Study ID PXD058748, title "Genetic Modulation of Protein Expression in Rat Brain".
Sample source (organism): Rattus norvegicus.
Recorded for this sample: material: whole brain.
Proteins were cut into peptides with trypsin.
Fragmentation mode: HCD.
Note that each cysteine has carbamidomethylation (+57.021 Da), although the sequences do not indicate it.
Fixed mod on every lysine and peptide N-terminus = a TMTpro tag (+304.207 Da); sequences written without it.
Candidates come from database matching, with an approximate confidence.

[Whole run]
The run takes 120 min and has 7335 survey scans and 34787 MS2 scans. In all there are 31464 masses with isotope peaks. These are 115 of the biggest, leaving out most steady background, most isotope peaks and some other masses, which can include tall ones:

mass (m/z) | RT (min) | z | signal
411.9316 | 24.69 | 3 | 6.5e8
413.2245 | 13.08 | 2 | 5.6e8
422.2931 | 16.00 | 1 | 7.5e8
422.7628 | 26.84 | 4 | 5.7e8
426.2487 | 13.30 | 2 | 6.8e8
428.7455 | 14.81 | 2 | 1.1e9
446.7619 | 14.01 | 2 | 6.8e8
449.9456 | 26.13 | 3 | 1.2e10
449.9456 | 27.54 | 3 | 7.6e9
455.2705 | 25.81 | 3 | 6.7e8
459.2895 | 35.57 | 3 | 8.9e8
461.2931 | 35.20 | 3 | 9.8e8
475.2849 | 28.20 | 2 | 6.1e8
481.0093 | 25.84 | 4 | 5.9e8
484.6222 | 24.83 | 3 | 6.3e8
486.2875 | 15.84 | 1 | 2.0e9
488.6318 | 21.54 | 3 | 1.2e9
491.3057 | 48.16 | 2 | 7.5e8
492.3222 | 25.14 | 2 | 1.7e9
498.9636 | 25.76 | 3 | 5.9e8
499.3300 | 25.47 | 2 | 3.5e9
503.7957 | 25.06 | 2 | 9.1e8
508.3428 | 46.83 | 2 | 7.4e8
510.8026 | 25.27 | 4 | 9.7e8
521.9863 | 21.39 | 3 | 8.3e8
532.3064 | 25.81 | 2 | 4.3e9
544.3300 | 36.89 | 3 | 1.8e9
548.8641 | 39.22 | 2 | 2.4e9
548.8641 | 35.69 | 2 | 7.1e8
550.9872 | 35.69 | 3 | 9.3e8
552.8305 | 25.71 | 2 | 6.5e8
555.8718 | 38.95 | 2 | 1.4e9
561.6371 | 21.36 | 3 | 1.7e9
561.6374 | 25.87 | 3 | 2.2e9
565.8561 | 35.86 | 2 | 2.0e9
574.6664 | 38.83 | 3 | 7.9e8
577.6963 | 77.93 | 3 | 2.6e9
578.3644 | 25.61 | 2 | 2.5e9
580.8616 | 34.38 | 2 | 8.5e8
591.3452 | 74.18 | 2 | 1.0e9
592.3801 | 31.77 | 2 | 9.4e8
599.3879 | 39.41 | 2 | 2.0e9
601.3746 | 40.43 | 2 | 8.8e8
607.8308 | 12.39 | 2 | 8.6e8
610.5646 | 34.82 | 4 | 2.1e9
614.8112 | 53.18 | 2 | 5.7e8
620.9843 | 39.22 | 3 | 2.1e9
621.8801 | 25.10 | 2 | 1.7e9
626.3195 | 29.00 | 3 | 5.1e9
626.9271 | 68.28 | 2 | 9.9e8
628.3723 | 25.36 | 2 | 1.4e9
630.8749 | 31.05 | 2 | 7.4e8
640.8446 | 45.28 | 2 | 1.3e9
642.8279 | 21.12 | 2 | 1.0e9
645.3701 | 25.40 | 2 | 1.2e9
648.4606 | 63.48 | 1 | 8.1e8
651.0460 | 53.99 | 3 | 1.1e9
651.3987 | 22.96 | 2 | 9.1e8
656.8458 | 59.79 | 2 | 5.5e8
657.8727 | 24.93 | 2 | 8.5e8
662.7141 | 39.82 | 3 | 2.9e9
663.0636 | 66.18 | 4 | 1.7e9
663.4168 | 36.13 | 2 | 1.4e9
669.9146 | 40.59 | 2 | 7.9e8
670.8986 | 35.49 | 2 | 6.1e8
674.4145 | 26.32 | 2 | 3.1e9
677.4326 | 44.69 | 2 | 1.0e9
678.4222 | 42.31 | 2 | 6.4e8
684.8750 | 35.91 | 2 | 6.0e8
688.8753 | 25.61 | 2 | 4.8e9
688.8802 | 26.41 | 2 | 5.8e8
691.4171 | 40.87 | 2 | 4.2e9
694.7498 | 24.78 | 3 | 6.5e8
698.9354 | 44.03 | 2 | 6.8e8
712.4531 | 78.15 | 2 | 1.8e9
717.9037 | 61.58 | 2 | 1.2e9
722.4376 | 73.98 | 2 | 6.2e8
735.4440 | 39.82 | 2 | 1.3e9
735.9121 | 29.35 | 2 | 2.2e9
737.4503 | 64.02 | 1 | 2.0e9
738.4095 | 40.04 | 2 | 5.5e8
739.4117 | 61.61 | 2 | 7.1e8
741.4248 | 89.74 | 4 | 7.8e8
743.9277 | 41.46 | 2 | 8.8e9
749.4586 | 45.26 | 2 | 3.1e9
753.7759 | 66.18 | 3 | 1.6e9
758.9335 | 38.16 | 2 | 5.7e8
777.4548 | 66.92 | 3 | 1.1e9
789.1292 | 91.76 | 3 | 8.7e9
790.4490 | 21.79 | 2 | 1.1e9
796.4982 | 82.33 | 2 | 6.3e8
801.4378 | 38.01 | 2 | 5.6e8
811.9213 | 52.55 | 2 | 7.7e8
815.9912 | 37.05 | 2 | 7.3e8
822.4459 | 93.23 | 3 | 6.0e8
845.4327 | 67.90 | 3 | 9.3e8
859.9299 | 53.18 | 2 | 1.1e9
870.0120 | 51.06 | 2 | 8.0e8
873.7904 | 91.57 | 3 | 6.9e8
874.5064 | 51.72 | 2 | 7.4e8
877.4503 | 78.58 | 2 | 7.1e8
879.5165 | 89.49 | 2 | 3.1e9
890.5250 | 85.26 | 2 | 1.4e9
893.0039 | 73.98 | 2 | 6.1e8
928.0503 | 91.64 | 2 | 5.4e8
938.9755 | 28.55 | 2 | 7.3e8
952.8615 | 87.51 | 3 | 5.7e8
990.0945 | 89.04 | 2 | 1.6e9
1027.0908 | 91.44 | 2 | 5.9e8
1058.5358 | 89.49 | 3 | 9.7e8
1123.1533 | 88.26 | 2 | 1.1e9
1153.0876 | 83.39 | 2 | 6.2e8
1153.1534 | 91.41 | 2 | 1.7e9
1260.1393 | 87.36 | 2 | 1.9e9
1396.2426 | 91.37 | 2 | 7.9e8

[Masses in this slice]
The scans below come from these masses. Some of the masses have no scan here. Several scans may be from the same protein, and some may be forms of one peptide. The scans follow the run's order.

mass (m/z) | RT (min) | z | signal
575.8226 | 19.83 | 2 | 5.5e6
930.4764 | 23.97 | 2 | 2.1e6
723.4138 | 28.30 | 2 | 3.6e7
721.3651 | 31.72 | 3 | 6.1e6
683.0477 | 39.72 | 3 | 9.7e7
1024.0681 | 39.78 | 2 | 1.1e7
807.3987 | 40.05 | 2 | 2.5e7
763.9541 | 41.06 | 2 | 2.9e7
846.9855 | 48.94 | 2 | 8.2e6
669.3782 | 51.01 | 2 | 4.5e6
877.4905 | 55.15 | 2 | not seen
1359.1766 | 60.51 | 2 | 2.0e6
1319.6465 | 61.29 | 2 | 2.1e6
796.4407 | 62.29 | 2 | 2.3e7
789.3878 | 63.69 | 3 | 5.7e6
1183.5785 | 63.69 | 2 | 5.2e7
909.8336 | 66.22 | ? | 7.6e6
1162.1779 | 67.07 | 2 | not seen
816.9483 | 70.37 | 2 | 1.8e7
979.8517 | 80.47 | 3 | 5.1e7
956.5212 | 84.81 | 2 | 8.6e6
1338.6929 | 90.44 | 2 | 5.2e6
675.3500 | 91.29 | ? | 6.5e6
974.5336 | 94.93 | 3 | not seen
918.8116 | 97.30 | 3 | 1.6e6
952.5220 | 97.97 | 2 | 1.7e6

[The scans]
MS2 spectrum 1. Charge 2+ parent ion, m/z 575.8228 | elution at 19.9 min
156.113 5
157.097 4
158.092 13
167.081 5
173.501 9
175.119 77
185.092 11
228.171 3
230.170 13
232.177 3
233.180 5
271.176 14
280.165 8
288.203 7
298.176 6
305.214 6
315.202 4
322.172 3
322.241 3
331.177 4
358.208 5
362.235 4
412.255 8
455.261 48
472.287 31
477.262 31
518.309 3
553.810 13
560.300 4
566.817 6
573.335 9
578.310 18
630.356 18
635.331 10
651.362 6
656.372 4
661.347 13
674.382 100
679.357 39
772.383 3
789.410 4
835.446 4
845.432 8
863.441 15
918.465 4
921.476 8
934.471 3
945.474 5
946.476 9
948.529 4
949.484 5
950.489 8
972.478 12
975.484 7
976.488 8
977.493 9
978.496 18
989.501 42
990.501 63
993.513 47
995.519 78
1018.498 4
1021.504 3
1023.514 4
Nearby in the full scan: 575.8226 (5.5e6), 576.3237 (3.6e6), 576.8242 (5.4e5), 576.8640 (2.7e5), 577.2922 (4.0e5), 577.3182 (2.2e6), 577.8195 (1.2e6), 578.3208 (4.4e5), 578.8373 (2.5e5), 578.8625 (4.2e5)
Ions assigned:
ion	m/z
y1 +R	175.119
y2 +L	288.203
y4 +PS	472.287
y5 +T	573.335
y6 +T	674.382
y7 +D	789.410
b1 +G	362.235
b2 +D	477.262
b3 +T	578.310
b4 +T	679.357
b6 +PS	863.441
y1-NH3	158.092
y2-NH3	271.176
y3-NH3	358.208
y4-NH3	455.261
y6-H2O	656.372
y7-NH3	772.383
b3-H2O	560.300
b4-H2O	661.347
b6-H2O	845.432
a4	651.362
a6	835.446
p-H2O^2+	566.817
internal PS-CO	157.097
internal PS-H2O	167.081
internal PS	185.092
internal PSL-H2O	280.165
internal PSL	298.176
cleaved tag	305.214
Proposed peptide: GDTTPSLR (high, 99%)

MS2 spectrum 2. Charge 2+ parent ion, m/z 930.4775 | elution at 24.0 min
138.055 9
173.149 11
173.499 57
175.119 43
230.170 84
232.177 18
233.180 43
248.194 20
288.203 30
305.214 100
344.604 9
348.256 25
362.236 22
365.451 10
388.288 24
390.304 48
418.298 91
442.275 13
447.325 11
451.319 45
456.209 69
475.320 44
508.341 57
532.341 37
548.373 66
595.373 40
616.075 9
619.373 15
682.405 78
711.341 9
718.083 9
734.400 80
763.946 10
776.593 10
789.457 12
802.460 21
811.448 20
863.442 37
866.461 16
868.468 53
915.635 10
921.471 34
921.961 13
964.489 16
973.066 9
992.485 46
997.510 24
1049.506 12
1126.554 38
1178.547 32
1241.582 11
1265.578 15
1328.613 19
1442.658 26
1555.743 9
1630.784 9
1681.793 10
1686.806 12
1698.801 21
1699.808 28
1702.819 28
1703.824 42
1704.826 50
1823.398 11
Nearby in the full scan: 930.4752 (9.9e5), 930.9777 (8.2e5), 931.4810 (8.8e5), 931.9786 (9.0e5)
Ions assigned:
ion	m/z
y1 +K	451.319
y2 +G	508.341
y3 +S	595.373
y4 +S	682.405
y5 +E	811.448
y6 +G	868.468
y7 +E	997.510
y8 +E	1126.554
y9 +D	1241.582
y10 +S	1328.613
y11 +N	1442.658
b1 +L	418.298
b2 +N	532.341
b3 +S	619.373
b4 +D	734.400
b5 +E	863.442
b6 +E	992.485
b7 +G	1049.506
b8 +E	1178.547
b9 +S	1265.578
a1	390.304
a6	964.489
p-H2O^2+	921.471
p-NH3^2+	921.961
cleaved tag	305.214
Proposed peptide: LNSDEEGESSGK (high, 99%)

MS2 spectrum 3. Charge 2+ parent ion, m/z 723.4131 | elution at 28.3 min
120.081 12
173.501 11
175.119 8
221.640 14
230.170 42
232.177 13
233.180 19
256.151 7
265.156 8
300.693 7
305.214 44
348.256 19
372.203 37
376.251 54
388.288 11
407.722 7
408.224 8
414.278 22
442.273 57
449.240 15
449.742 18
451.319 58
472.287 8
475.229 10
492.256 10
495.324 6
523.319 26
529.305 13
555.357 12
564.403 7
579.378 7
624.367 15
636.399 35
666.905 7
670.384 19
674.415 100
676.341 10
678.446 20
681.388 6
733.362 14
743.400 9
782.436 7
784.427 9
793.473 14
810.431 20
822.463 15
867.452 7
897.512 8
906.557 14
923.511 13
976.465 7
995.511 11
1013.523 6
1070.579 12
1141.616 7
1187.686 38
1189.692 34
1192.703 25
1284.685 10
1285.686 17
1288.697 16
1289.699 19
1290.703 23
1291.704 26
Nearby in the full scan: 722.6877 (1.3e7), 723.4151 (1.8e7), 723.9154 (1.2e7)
Ions assigned:
ion	m/z
y1 +K	451.319
y2 +Q	579.378
y3 +G	636.399
y5 +GE	822.463
y6 +T	923.511
y7 +F	1070.579
b1 +A	376.251
b2 +F	523.319
b3 +T	624.367
b4 +G	681.388
b5 +E	810.431
b6 +G	867.452
b7 +Q	995.511
a1	348.256
a2	495.324
a5	782.436
Imm-F	120.081
cleaved tag	305.214
Proposed peptide: AFTGEGQK (high, 99%)
Further peaks fit a co-eluting peptide: HSVDATFENQGPSPGYR/3 at m/z 722.69, with y1 175.119, y4 492.256, b2 529.305, y6 676.341, y7 733.362, b4 743.400

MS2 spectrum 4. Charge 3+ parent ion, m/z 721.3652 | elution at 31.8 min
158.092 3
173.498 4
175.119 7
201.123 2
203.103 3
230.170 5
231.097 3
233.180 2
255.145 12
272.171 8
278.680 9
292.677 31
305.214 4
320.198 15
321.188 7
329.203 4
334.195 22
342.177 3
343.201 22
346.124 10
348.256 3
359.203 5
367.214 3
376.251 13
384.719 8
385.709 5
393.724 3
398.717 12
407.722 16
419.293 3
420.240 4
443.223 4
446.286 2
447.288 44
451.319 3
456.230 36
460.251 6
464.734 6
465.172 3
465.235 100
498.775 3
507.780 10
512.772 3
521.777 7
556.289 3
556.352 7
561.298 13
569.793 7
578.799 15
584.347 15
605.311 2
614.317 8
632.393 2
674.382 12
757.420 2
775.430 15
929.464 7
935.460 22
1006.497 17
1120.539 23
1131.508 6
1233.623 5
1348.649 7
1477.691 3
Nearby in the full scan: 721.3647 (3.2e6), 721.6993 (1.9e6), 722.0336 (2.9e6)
Ions assigned:
ion	m/z
y1 +R	175.119
y2 +P	272.171
y3 +S	359.203
y4 +T	460.251
y5 +T	561.298
y6 +L	674.382
y7 +T	775.430
y8 +C	935.460
y9 +A	1006.497
y10 +N	1120.539
y11 +I	1233.623
y12 +D	1348.649
y13 +E	1477.691
b1 +A	376.251
b2 +A	447.288
b3 +H	584.347
b3^2+	292.677
b4^2+ +T	343.201
b5^2+ +E	407.722
b6 +D	929.464
b6^2+	465.235
b7^2+ +I	521.777
b8^2+ +N	578.799
b9^2+ +A	614.317
y1-NH3	158.092
y2-NH3	255.145
y3-NH3	342.177
y4-NH3	443.223
y7-H2O	757.420
b4-H2O^2+	334.195
b5-H2O^2+	398.717
b6-H2O^2+	456.230
b7-H2O^2+	512.772
b8-H2O^2+	569.793
b9-H2O^2+	605.311
a1	348.256
a2	419.293
a3	556.352
internal TT	203.103
internal TE	231.097
internal TED	346.124
cleaved tag	305.214
Proposed peptide: AAHTEDINACTLTTSPR (high, 99%)

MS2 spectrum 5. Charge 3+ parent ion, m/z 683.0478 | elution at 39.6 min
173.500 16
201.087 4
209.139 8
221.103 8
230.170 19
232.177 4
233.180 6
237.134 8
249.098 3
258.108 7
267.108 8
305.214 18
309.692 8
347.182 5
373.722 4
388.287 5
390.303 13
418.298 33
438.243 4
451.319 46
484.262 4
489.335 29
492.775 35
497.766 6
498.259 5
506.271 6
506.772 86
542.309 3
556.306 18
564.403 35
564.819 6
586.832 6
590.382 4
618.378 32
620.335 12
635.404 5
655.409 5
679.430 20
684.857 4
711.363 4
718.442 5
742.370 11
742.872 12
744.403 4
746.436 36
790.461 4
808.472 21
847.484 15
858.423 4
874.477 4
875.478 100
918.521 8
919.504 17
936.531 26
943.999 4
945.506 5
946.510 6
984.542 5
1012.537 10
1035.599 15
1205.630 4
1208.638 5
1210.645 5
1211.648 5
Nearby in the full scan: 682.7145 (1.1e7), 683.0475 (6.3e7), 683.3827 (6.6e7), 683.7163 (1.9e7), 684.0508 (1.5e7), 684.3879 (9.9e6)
Ions assigned:
ion	m/z
y1 +K	451.319
y2 +L	564.403
y3 +D	679.430
y4 +E	808.472
y5 +Q	936.531
y6 +V	1035.599
y7^2+ +H	586.832
b1 +I	418.298
b2 +A	489.335
b3 +E	618.378
b4 +Q	746.436
b5 +E	875.478
b6 +H	1012.537
b6^2+	506.772
b7^2+ +V	556.306
b8^2+ +Q	620.335
b9^2+ +E	684.857
b10^2+ +D	742.370
y4-H2O	790.461
y5-H2O	918.521
y5-NH3	919.504
b6-H2O^2+	497.766
b6-NH3^2+	498.259
a1	390.303
a3	590.382
a4	718.442
a5	847.484
a6	984.542
internal AE	201.087
internal HV-CO	209.139
internal HV	237.134
internal EH-H2O	249.098
internal EQ	258.108
internal EH	267.108
cleaved tag	305.214
b10^2+ iso1	742.872
Proposed peptide: IAEQEHVQEDLK (high, 99%)

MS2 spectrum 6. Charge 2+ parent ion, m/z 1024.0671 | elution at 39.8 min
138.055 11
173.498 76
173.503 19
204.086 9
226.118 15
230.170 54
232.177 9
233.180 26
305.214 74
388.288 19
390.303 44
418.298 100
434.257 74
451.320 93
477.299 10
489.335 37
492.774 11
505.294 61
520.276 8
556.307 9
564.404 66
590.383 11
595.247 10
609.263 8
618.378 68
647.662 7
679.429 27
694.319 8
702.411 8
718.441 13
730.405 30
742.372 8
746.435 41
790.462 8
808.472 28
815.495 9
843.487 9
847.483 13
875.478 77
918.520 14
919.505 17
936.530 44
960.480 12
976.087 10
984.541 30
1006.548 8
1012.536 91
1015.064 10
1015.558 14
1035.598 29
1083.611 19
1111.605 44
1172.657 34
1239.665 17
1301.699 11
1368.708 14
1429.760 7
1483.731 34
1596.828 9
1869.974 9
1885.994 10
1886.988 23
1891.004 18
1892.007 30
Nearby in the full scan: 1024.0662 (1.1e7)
The same neutral mass as scan 5, in a different charge state and at about the same time. The peaks in common include scan 5's b7^2+, b10^2+, y1, y2, y3, y4, y5 and y6.
Ions assigned:
ion	m/z
y1 +K	451.320
y2 +L	564.404
y3 +D	679.429
y4 +E	808.472
y5 +Q	936.530
y6 +V	1035.598
y7 +H	1172.657
y8 +E	1301.699
y9 +Q	1429.760
b1 +I	418.298
b2 +A	489.335
b3 +E	618.378
b4 +Q	746.435
b5 +E	875.478
b6 +H	1012.536
b7 +V	1111.605
b7^2+	556.307
b8 +Q	1239.665
b9 +E	1368.708
b10 +D	1483.731
b10^2+	742.372
b11 +L	1596.828
y4-H2O	790.462
y5-H2O	918.520
y5-NH3	919.505
a1	390.303
a3	590.383
a4	718.441
a5	847.483
a6	984.541
a7	1083.611
p-H2O^2+	1015.064
p-NH3^2+	1015.558
cleaved tag	305.214
Proposed peptide: IAEQEHVQEDLK (high, 99%)

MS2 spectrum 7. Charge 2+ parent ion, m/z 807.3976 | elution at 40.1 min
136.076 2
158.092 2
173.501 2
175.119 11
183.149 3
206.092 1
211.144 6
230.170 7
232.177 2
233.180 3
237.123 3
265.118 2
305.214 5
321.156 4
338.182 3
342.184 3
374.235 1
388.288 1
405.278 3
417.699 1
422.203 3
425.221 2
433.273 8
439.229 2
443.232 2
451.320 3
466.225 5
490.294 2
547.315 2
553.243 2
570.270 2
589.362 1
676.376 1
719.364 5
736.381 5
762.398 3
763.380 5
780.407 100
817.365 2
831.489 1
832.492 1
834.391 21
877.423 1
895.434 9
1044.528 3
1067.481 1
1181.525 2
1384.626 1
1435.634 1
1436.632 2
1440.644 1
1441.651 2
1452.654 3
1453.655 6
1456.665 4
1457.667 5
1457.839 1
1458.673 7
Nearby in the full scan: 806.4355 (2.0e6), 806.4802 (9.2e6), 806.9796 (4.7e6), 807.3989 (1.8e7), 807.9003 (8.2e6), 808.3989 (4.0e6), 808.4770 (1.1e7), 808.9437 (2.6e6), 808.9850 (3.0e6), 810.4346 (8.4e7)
Ions assigned:
ion	m/z
y1 +R	175.119
y2 +Y	338.182
y3 +T	439.229
y4 +M	570.270
y5^2+ +L	342.184
y6 +P	780.407
y7 +D	895.434
y9 +GD	1067.481
y10 +N	1181.525
b1 +Q	433.273
b2 +N	547.315
b4 +GD	719.364
b5 +D	834.391
b7 +PL	1044.528
y1-NH3	158.092
y2-NH3	321.156
y3-NH3	422.203
y4-NH3	553.243
y6-H2O	762.398
y6-NH3	763.380
y7-H2O	877.423
b5-NH3	817.365
a1	405.278
internal PL-CO	183.149
internal PL	211.144
internal TY-CO	237.123
internal TY	265.118
internal PLMT	443.232
Imm-Y	136.076
cleaved tag	305.214
Proposed peptide: QNGDDPLMTYR (high, 99%)

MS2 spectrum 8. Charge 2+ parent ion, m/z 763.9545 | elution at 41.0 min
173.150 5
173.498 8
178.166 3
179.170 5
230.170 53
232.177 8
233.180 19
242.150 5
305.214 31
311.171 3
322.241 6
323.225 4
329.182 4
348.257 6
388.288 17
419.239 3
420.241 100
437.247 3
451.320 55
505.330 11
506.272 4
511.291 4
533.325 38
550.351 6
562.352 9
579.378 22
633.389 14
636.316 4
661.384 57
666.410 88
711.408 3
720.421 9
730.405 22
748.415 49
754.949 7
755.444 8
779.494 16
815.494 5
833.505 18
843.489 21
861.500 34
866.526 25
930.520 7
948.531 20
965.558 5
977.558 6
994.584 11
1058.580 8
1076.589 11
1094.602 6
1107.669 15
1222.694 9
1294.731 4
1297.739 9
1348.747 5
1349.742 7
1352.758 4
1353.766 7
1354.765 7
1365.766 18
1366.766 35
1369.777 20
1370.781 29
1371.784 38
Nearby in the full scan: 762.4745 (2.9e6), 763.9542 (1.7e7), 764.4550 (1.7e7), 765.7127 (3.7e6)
Ions assigned:
ion	m/z
y1 +K	451.320
y2 +Q	579.378
y3 +S	666.410
y4 +I	779.494
y5 +S	866.526
y6 +Q	994.584
y7 +L	1107.669
b1 +D	420.241
b2 +L	533.325
b3 +Q	661.384
b4 +S	748.415
b5 +I	861.500
b6 +S	948.531
b7 +Q	1076.589
y2-NH3	562.352
y6-NH3	977.558
b4-H2O	730.405
b5-H2O	843.489
b6-H2O	930.520
b7-H2O	1058.580
a2	505.330
a3	633.389
a4	720.421
a5	833.505
p-H2O^2+	754.949
p-NH3^2+	755.444
internal LQ	242.150
internal LQS-H2O	311.171
internal LQS	329.182
cleaved tag	305.214
Proposed peptide: DLQSISQK (high, 99%)

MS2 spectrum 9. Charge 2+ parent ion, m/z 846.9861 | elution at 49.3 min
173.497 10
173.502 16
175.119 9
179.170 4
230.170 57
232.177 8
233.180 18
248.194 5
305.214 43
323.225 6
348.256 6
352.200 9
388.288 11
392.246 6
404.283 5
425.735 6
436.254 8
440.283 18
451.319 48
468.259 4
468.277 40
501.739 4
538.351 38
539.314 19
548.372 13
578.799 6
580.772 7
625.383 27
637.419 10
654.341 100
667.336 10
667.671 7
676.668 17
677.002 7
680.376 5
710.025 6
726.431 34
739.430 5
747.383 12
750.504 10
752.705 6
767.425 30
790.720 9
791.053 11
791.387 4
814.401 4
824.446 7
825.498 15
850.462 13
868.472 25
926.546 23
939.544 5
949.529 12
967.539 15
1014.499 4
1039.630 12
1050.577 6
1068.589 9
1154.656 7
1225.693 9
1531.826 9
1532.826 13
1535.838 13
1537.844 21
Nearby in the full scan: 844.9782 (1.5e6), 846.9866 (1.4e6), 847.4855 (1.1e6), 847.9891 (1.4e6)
Ions assigned:
ion	m/z
y1 +K	451.319
y2 +S	538.351
y3 +S	625.383
y4 +T	726.431
y5 +V	825.498
y6 +T	926.546
y7 +I	1039.630
y8 +D	1154.656
y9 +A	1225.693
b1 +Y	468.277
b2 +A	539.314
b3 +D	654.341
b4 +I	767.425
b5 +T	868.472
b6 +V	967.539
b7 +T	1068.589
b5-H2O	850.462
b6-H2O	949.529
b7-H2O	1050.577
a1	440.283
a4	739.430
a6	939.544
cleaved tag	305.214
Proposed peptide: YADITVTSSK (high, 99%)

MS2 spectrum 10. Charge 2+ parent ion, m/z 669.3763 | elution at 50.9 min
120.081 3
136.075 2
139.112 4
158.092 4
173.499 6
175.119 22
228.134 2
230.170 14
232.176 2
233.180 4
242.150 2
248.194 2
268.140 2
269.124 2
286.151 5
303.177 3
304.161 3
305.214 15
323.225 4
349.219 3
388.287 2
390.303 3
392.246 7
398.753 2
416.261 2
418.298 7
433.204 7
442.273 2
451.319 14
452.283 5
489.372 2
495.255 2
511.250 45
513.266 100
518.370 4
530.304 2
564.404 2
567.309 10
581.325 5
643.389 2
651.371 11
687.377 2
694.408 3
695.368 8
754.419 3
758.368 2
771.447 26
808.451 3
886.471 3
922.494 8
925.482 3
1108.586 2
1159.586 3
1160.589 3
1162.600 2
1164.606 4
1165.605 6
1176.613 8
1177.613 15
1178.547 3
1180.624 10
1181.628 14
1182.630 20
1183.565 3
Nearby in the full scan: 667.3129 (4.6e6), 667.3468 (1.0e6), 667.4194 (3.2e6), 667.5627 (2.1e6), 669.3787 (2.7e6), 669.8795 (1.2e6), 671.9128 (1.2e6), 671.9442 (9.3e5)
Ions assigned:
ion	m/z
y1 +R	175.119
y2 +Q	303.177
y3 +I	416.261
y4 +N	530.304
y5 +L	643.389
y6 +Q	771.447
y7 +D	886.471
b1 +F	452.283
b2 +D	567.309
b3 +Q	695.368
b4 +L	808.451
b5 +N	922.494
y1-NH3	158.092
y2-NH3	286.151
y6-NH3	754.419
Imm-F	120.081
cleaved tag	305.214
Proposed peptide: FDQLNIQR (high, 99%)

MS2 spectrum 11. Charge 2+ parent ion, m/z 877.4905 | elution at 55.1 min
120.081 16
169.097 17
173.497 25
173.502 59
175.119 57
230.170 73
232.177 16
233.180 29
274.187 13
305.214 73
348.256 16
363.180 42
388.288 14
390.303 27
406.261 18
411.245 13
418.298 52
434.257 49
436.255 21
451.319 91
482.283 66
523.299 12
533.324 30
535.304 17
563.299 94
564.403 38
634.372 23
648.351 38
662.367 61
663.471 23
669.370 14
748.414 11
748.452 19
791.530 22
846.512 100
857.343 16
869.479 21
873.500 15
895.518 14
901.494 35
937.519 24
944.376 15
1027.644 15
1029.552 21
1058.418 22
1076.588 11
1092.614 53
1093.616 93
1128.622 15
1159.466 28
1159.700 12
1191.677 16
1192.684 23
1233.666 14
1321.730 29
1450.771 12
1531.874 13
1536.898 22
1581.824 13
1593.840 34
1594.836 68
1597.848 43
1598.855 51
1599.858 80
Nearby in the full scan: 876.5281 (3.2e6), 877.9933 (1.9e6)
Ions assigned:
ion	m/z
y1 +R	175.119
y2 +V	274.187
y3 +H	411.245
y4 +A	482.283
y10	1092.614
y11 +V	1191.677
b1 +E	434.257
b2 +E	563.299
b3 +V	662.367
a1	406.261
a2	535.304
a3	634.372
cleaved tag	305.214
y11 iso1	1192.684
Proposed peptide: EEVPTALVEAHVR (high, 99%)

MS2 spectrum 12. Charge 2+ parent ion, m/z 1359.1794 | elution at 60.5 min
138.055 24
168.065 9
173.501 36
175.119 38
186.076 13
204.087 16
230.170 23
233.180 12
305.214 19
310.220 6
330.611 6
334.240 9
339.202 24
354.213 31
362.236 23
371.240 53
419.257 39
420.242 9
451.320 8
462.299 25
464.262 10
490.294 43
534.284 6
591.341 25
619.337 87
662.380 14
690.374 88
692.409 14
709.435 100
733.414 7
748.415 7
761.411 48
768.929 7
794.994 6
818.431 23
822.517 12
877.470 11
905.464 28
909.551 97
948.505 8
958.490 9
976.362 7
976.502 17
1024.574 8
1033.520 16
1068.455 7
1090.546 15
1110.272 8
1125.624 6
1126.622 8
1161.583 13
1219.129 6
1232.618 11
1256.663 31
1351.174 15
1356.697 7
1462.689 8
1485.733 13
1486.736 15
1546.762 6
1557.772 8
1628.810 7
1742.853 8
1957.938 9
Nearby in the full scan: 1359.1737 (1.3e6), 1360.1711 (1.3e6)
Ions assigned:
ion	m/z
y1 +R	175.119
y3 +PV	371.240
y6 +PLQ	709.435
y7 +I	822.517
y8 +S	909.551
y9 +D	1024.574
y10 +T	1125.624
y11 +M	1256.663
y14 +GGD	1485.733
b1 +G	362.236
b2 +G	419.257
b3 +A	490.294
b4 +E	619.337
b5 +A	690.374
b6 +A	761.411
b7 +G	818.431
b8 +S	905.464
b9 +A	976.502
b10 +G	1033.520
b11 +G	1090.546
b12 +A	1161.583
b13 +A	1232.618
y3-NH3	354.213
y6-NH3	692.409
b9-H2O	958.490
a1	334.240
a3	462.299
a4	591.341
a5	662.380
a6	733.414
a8	877.470
a9	948.505
internal PLQ	339.202
cleaved tag	305.214
y10 iso1	1126.622
y14 iso1	1486.736
Proposed peptide: GGAEAAGSAGGAAGGDMTDSIPLQPVR (high, 99%)

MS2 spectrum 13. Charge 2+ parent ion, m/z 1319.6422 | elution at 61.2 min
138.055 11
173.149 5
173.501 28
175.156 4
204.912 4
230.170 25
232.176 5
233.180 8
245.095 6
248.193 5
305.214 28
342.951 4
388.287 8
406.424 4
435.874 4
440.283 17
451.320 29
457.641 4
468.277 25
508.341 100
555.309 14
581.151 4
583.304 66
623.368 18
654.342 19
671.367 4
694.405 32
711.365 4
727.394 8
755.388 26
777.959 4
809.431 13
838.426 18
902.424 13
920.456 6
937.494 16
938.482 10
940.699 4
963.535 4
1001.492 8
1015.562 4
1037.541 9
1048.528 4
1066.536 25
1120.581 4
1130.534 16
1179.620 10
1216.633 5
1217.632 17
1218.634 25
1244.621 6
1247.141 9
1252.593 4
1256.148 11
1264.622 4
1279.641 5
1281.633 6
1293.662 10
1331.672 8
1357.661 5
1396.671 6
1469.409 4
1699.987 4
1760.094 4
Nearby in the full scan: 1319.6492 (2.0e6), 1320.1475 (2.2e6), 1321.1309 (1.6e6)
Ions assigned:
ion	m/z
y1 +K	451.320
y2 +G	508.341
y3 +D	623.368
y4 +A	694.405
y5 +D	809.431
y6 +E	938.482
y7 +V	1037.541
y9 +PM[Oxidation]	1281.633
b1 +Y	468.277
b2 +D	583.304
b3 +A	654.342
b4 +T	755.388
b5 +M[Oxidation]	902.424
b6 +V	1001.492
b7 +E	1130.534
b9 +IN	1357.661
y6-H2O	920.456
y8-CH4SO	1120.581
y9-CH4SO	1217.632
y10-CH4SO	1331.672
b5-CH4SO	838.426
b6-CH4SO	937.494
b7-CH4SO	1066.536
b8-CH4SO	1179.620
b9-CH4SO	1293.662
a1	440.283
a2	555.309
a4	727.394
internal PM[Oxidation]	245.095
cleaved tag	305.214
y9-CH4SO iso1	1218.634
Proposed peptide: YDATM[Oxidation]VEINPM[Oxidation]VEDADGK (high, 99%)

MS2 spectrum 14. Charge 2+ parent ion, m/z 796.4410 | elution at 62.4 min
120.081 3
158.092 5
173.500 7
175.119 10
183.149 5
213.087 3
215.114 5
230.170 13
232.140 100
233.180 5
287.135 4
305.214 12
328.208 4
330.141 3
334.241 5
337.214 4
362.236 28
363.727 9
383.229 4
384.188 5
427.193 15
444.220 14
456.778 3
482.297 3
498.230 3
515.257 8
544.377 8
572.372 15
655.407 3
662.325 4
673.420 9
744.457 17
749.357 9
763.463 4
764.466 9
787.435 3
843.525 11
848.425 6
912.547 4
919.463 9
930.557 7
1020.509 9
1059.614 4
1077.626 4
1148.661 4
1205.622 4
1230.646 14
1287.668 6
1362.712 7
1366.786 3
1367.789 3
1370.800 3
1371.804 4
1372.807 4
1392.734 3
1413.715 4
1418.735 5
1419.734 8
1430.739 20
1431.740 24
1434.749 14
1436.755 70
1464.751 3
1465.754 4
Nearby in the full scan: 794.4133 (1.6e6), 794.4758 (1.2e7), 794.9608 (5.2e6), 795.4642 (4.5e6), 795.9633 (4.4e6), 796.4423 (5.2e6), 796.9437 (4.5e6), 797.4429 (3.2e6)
Ions assigned:
ion	m/z
y1 +R	175.119
y2 +G	232.140
y4 +PD	444.220
y5 +A	515.257
y6 +F	662.325
y7 +S	749.357
y8 +V	848.425
y9 +A	919.463
y10 +T	1020.509
y12 +PI	1230.646
b1 +G	362.236
b3 +PI	572.372
b4 +T	673.420
b5 +A	744.457
b6 +V	843.525
b7 +S	930.557
b8 +F	1077.626
b9 +A	1148.661
y1-NH3	158.092
y2-NH3	215.114
y3-NH3	330.141
y4-NH3	427.193
y5-NH3	498.230
b4-H2O	655.407
b7-H2O	912.547
b8-H2O	1059.614
a1	334.241
a3	544.377
p-H2O^2+	787.435
internal PD	213.087
internal PITA	383.229
internal PITAV	482.297
Imm-F	120.081
cleaved tag	305.214
Proposed peptide: GPITAVSFAPDGR (high, 99%)

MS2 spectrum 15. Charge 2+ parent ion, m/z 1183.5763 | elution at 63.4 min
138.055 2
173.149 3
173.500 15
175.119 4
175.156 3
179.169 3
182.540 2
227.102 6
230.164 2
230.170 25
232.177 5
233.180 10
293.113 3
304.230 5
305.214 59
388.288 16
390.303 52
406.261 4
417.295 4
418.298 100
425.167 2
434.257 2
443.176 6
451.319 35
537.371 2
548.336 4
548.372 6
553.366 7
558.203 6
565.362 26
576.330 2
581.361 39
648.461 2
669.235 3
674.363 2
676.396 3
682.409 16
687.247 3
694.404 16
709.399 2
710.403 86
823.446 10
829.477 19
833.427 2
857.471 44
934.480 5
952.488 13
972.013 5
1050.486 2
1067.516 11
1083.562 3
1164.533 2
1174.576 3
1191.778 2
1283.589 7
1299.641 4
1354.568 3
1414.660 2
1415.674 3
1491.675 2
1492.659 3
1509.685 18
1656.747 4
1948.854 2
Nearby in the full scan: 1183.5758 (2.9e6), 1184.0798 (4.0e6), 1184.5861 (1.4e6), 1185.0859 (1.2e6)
Ions assigned:
ion	m/z
y1 +K	451.319
y2 +N	565.362
y3 +E	694.404
y4 +E	823.446
y5 +E	952.488
y6 +D	1067.516
y8 +TD	1283.589
y10 +PE	1509.685
y11 +F	1656.747
y13 +YE	1948.854
b1 +I	418.298
b2 +Y	581.361
b3 +E	710.403
b4 +F	857.471
b6 +PE	1083.562
b8 +TD	1299.641
b9 +D	1414.660
y2-NH3	548.336
y3-H2O	676.396
y5-H2O	934.480
y6-NH3	1050.486
y7-H2O	1164.533
y10-H2O	1491.675
y10-NH3	1492.659
a1	390.303
a2	553.366
a3	682.409
a4	829.477
p-H2O^2+	1174.576
internal PE	227.102
internal YE	293.113
internal PETD	443.176
internal PETDD	558.203
internal PETDDE	687.247
cleaved tag	305.214
b9 iso1	1415.674
Proposed peptide: IYEFPETDDEEENK (high, 99%)

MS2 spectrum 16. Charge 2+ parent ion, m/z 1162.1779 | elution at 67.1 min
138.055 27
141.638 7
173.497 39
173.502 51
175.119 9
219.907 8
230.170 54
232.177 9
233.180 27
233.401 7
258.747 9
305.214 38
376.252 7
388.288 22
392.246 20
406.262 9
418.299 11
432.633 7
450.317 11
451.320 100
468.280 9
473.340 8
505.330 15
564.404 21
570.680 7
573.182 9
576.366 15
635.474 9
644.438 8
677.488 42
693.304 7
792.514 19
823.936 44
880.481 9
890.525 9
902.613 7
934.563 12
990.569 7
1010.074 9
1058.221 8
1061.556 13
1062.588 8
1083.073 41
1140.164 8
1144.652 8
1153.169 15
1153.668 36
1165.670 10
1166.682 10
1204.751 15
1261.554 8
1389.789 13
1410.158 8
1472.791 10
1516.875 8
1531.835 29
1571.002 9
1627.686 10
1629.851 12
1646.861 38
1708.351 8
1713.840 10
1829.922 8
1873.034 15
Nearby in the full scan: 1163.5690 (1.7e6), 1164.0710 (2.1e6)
Ions assigned:
ion	m/z
y1 +K	451.320
y2 +L	564.404
y3 +L	677.488
y4 +D	792.514
y10	1389.789
b1 +S	392.246
b2 +L	505.330
b3 +A	576.366
b6 +TTR	934.563
b12	1531.835
b13 +D	1646.861
b13^2+	823.936
b14^2+ +L	880.481
b15 +L	1873.034
b13-NH3	1629.851
p-H2O^2+	1153.169
p-NH3^2+	1153.668
cleaved tag	305.214
Proposed peptide: SLATTRPTVNADDLLK (high, 99%)

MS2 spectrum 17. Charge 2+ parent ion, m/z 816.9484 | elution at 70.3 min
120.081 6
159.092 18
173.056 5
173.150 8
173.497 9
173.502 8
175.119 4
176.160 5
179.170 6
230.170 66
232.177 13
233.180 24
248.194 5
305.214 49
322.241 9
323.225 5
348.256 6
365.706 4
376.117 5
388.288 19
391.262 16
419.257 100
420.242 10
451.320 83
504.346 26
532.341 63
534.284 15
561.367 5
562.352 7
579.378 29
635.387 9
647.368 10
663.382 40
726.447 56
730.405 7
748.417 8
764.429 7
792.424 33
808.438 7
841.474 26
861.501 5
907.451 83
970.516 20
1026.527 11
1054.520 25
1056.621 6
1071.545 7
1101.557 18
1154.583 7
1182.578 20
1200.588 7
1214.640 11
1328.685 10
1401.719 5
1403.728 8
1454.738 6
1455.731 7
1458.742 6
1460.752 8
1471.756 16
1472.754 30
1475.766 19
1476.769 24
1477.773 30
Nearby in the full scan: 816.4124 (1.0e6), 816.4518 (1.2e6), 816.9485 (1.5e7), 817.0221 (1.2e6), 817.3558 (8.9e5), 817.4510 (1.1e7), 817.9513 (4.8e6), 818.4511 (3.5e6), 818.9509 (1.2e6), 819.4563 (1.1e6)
Ions assigned:
ion	m/z
y1 +K	451.320
y2 +Q	579.378
y3 +F	726.447
y4 +D	841.474
y5 +E	970.516
y6 +M	1101.557
y7 +L	1214.640
b1 +N	419.257
b2 +L	532.341
b3 +M	663.382
b4 +E	792.424
b5 +D	907.451
b6 +F	1054.520
b7 +Q	1182.578
y2-H2O	561.367
y2-NH3	562.352
a1	391.262
a2	504.346
a3	635.387
a4	764.429
a6	1026.527
a7	1154.583
p-NH3^2+	808.438
internal MED	376.117
Imm-F	120.081
cleaved tag	305.214
Proposed peptide: NLMEDFQK (high, 99%)

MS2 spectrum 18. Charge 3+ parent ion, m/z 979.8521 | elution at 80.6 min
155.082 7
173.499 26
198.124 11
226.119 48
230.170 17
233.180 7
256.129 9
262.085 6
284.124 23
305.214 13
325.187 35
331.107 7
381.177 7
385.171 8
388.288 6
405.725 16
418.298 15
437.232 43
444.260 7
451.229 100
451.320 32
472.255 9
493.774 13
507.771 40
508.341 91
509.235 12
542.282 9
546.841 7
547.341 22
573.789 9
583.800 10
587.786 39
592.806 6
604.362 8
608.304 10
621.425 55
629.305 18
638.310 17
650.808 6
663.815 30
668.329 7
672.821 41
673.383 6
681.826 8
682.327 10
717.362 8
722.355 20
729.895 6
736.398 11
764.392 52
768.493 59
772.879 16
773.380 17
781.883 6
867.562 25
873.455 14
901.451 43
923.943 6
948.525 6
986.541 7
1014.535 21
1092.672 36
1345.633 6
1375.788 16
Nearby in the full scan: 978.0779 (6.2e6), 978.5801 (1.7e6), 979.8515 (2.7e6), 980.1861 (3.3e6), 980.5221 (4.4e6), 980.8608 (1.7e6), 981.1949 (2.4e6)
Ions assigned:
ion	m/z
y1 +K	451.320
y2 +G	508.341
y3 +L	621.425
y4 +F	768.493
y5 +V	867.562
y7 +PQ	1092.672
y7^2+	546.841
y10 +PGE	1375.788
b1 +I	418.298
b2 +E	547.341
b3 +G	604.362
b4 +C	764.392
b5 +H	901.451
b5^2+	451.229
b6 +I	1014.535
b6^2+	507.771
b7^2+ +C	587.786
b8^2+ +T	638.310
b9^2+ +S	681.826
b11^2+ +VT	781.883
b8-H2O^2+	629.305
b9-H2O^2+	672.821
b10-H2O^2+	722.355
b11-H2O^2+	772.879
a4	736.398
a5	873.455
a6	986.541
internal PG	155.082
internal PQ-CO	198.124
internal PQ	226.119
internal TPG	256.129
internal CT	262.085
internal PGE	284.124
internal PQV	325.187
internal PGEP	381.177
internal TPGE	385.171
internal PQVF	472.255
internal PGEPQ	509.235
internal PGEPQV	608.304
cleaved tag	305.214
b9^2+ iso1	682.327
b11-H2O^2+ iso1	773.380
Proposed peptide: IEGCHICTSVTPGEPQVFLGK (high, 99%)

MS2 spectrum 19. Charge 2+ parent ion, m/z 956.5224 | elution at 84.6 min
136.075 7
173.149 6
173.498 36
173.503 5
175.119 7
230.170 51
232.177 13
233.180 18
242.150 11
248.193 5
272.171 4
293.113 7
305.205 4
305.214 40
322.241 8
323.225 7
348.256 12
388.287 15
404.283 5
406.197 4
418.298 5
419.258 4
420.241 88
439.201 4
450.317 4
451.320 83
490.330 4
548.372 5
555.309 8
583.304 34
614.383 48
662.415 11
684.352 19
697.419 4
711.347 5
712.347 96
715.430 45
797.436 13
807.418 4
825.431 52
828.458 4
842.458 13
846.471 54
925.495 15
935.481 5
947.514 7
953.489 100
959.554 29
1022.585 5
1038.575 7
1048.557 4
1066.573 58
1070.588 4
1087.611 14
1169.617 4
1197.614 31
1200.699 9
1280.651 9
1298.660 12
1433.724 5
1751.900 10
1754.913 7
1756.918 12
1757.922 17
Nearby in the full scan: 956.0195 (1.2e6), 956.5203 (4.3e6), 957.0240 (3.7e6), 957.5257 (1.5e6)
Ions assigned:
ion	m/z
y1 +K	451.320
y2 +Y	614.383
y3 +T	715.430
y4 +M	846.471
y5 +L	959.554
y6 +Q	1087.611
y7 +L	1200.699
b1 +D	420.241
b2 +Y	583.304
b3 +E	712.347
b4 +L	825.431
b5 +Q	953.489
b6 +L	1066.573
b7 +M	1197.614
b8 +T	1298.660
y3-H2O	697.419
y4-H2O	828.458
y6-NH3	1070.588
b4-H2O	807.418
b5-H2O	935.481
b6-H2O	1048.557
b8-H2O	1280.651
a2	555.309
a3	684.352
a4	797.436
a5	925.495
a6	1038.575
a7	1169.617
p-H2O^2+	947.514
internal LQ	242.150
internal YE	293.113
internal YEL	406.197
Imm-Y	136.075
cleaved tag	305.214
Proposed peptide: DYELQLMTYK (high, 99%)

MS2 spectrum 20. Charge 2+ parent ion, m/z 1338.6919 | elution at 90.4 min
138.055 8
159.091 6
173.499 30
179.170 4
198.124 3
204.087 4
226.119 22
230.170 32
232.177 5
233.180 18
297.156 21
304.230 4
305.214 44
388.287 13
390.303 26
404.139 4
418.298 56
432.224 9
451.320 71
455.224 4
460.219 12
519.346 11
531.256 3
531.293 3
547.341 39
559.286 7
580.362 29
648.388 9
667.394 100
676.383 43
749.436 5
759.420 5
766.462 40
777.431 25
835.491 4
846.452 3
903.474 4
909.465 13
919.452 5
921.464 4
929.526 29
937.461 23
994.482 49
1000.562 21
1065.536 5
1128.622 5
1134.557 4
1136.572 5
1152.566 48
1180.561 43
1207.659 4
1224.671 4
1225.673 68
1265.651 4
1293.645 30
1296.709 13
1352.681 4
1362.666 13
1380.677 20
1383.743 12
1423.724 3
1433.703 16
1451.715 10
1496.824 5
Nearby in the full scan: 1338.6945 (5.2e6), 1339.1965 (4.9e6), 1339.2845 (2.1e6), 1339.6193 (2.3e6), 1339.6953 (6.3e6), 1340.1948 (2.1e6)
Ions assigned:
ion	m/z
y1 +K	451.320
y2 +E	580.362
y3 +S	667.394
y4 +V	766.462
y5 +Y	929.526
y6 +A	1000.562
y7 +Q	1128.622
y8 +P	1225.673
y9 +A	1296.709
y10 +S	1383.743
y11 +L	1496.824
y16^2+	1065.536
b1 +L	418.298
b2 +E	547.341
b3 +E	676.383
b4 +T	777.431
b5 +C	937.461
b6 +G	994.482
b7 +W	1180.561
b8 +L	1293.645
b9 +S	1380.677
b10 +A	1451.715
y4-NH3	749.436
y8-H2O	1207.659
b4-H2O	759.420
b5-H2O	919.452
b9-H2O	1362.666
b10-H2O	1433.703
a1	390.303
a2	519.346
a3	648.388
a5	909.465
a7	1152.566
a8	1265.651
a9	1352.681
a10	1423.724
internal PQ-CO	198.124
internal PQ	226.119
internal APQ	297.156
internal CGW	404.139
internal PQAY	460.219
internal PQAYV	559.286
Imm-W	159.091
cleaved tag	305.214
Proposed peptide: LEETCGWLSAPQAYVSEK (high, 99%)

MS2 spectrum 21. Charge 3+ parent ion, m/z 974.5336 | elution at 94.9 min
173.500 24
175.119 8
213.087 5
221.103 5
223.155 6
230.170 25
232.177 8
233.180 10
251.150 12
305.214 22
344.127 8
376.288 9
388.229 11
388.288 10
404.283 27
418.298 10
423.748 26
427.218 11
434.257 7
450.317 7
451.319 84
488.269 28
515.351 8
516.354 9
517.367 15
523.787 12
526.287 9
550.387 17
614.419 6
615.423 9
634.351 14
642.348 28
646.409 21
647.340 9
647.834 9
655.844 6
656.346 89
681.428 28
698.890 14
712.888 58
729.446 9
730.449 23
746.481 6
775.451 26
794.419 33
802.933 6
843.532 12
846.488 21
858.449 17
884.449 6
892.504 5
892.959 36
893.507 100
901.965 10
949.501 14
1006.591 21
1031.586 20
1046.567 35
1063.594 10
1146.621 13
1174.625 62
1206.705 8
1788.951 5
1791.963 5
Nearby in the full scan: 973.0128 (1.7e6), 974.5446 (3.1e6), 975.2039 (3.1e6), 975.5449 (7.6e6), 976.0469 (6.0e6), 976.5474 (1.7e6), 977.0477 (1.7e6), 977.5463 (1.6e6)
Ions assigned:
ion	m/z
y1 +K	451.319
y2 +V	550.387
y3 +M	681.428
y5 +PD	893.507
y6 +L	1006.591
y8 +SI	1206.705
b1 +V	404.283
b2 +L	517.367
b3 +E	646.409
b4 +E	775.451
b5 +A	846.488
b7 +EA	1046.567
b8 +Q	1174.625
b9^2+ +H	656.346
b10^2+ +L	712.888
b11^2+ +Y	794.419
b12^2+ +Q	858.449
b13^2+ +S	901.965
b9-H2O^2+	647.340
b9-NH3^2+	647.834
b13-H2O^2+	892.959
b14-H2O^2+	949.501
a1	376.288
internal PD	213.087
internal HL-CO	223.155
internal HL	251.150
internal PDM	344.127
cleaved tag	305.214
Proposed peptide: VLEEAEAQHLYQSILPDMVK (high, 99%)

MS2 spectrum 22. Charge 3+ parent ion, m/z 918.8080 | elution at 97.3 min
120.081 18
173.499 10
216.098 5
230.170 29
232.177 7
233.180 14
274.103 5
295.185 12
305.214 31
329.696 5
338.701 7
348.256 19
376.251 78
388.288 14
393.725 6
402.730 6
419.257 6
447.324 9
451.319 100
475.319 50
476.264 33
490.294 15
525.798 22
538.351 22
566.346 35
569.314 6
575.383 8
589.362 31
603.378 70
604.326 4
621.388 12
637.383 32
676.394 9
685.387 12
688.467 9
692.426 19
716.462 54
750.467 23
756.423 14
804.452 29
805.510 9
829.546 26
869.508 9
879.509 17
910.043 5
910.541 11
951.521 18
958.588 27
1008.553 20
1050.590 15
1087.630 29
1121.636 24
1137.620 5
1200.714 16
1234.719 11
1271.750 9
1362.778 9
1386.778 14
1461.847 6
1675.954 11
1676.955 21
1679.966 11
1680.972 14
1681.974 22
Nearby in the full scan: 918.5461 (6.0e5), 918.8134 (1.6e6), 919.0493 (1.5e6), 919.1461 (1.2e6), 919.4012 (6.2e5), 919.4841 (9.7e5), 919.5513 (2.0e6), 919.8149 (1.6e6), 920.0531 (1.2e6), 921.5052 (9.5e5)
Ions assigned:
ion	m/z
y1 +K	451.319
y2 +S	538.351
y3 +M[Oxidation]	685.387
y4 +A	756.423
y5 +L	869.508
b1 +N	419.257
b2 +A	490.294
b3 +V	589.362
b4 +S	676.394
b5 +Q	804.452
b6 +F	951.521
b7 +V	1050.590
b8 +S	1137.620
y3-CH4SO	621.388
y4-CH4SO	692.426
y5-CH4SO	805.510
y8-NH3^2+	569.314
internal SAD	274.103
Imm-F	120.081
cleaved tag	305.214
Proposed peptide: NAVSQFVSSMSASADVLAM[Oxidation]SK (fairly high, 90%)

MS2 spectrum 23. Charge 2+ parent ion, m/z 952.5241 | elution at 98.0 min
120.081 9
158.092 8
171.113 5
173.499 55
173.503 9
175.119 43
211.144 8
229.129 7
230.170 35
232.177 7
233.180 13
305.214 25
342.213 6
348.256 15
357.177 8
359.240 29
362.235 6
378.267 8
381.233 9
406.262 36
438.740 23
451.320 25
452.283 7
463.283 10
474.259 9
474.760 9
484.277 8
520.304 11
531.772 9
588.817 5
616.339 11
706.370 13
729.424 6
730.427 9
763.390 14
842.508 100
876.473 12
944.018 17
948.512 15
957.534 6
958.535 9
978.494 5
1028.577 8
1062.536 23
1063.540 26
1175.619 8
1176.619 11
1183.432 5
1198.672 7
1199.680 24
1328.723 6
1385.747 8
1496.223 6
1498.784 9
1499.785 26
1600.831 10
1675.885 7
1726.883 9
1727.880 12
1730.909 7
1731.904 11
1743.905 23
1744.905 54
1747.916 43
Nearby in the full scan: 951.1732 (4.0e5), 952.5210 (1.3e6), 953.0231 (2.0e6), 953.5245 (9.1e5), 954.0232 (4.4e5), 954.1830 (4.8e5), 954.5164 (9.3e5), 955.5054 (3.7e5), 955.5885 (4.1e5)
Ions assigned:
ion	m/z
y1 +R	175.119
y3 +LA	359.240
y5 +QE	616.339
y6 +L	729.424
y7 +L	842.508
y8 +D	957.534
y9 +A	1028.577
y11 +GL	1198.672
y15	1498.784
b1 +T	406.262
b2 +G	463.283
b3 +G	520.304
b5 +GE	706.370
b6 +G	763.390
b7 +L	876.473
b9 +AD	1062.536
b10 +L	1175.619
y1-NH3	158.092
y2-NH3	229.129
y3-NH3	342.213
a1	378.267
p-NH3^2+	944.018
internal GEGL	357.177
internal LLQE	484.277
cleaved tag	305.214
b9 iso1	1063.540
b10 iso1	1176.619
Proposed peptide: TGGGEGLADLLQELAR (high, 99%)

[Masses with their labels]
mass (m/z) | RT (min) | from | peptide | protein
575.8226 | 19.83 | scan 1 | GDTTPSLR | Ank3
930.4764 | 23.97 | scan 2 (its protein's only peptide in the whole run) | LNSDEEGESSGK | Leo1 (rests on one peptide)
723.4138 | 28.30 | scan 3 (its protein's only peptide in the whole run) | AFTGEGQK | Nsfl1c (rests on one peptide)
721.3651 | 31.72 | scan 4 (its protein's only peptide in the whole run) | AAHTEDINACTLTTSPR | Raf1 (rests on one peptide)
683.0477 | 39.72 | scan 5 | IAEQEHVQEDLK | Macf1
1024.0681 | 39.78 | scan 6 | IAEQEHVQEDLK | Macf1
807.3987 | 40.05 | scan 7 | QNGDDPLMTYR | Lmna
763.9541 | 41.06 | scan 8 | DLQSISQK | Macf1
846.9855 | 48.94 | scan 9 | YADITVTSSK | Macf1
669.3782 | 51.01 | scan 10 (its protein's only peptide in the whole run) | FDQLNIQR | Ocrl (rests on one peptide)
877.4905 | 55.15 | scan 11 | EEVPTALVEAHVR | Smarcc2
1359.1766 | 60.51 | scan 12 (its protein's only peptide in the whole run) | GGAEAAGSAGGAAGGDMTDSIPLQPVR | Atp9a (rests on one peptide)
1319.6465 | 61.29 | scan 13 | YDATM[Oxidation]VEINPM[Oxidation]VEDADGK | Sucla2
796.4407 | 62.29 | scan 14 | GPITAVSFAPDGR | Wdr7
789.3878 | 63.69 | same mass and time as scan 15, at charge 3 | IYEFPETDDEEENK | Septin7
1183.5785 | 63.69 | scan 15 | IYEFPETDDEEENK | Septin7
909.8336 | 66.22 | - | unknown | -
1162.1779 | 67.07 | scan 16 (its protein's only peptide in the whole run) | SLATTRPTVNADDLLK | Vps4a (rests on one peptide)
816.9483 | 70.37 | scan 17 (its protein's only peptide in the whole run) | NLMEDFQK | Vps45 (rests on one peptide)
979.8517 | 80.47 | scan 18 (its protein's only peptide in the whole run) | IEGCHICTSVTPGEPQVFLGK | Kif21a (rests on one peptide)
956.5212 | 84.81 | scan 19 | DYELQLMTYK | Macf1
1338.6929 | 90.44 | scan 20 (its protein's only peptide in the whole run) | LEETCGWLSAPQAYVSEK | Gbe1 (rests on one peptide)
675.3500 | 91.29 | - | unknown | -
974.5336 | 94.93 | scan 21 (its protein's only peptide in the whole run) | VLEEAEAQHLYQSILPDMVK | Parg (rests on one peptide)
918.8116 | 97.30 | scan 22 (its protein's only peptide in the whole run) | NAVSQFVSSMSASADVLAM[Oxidation]SK | Uqcrfs1 (rests on one peptide)
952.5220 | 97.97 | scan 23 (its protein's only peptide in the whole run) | TGGGEGLADLLQELAR | Ap5b1 (rests on one peptide)

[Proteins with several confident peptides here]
- Scans 5, 6, 8, 9 and 19: 4 peptides of Microtubule-actin cross-linking factor 1 (Macf1, D3ZHV2). These scans cover residues 1091-1102, 1349-1358, 2594-2601 and 3585-3594 of its 5430 residues.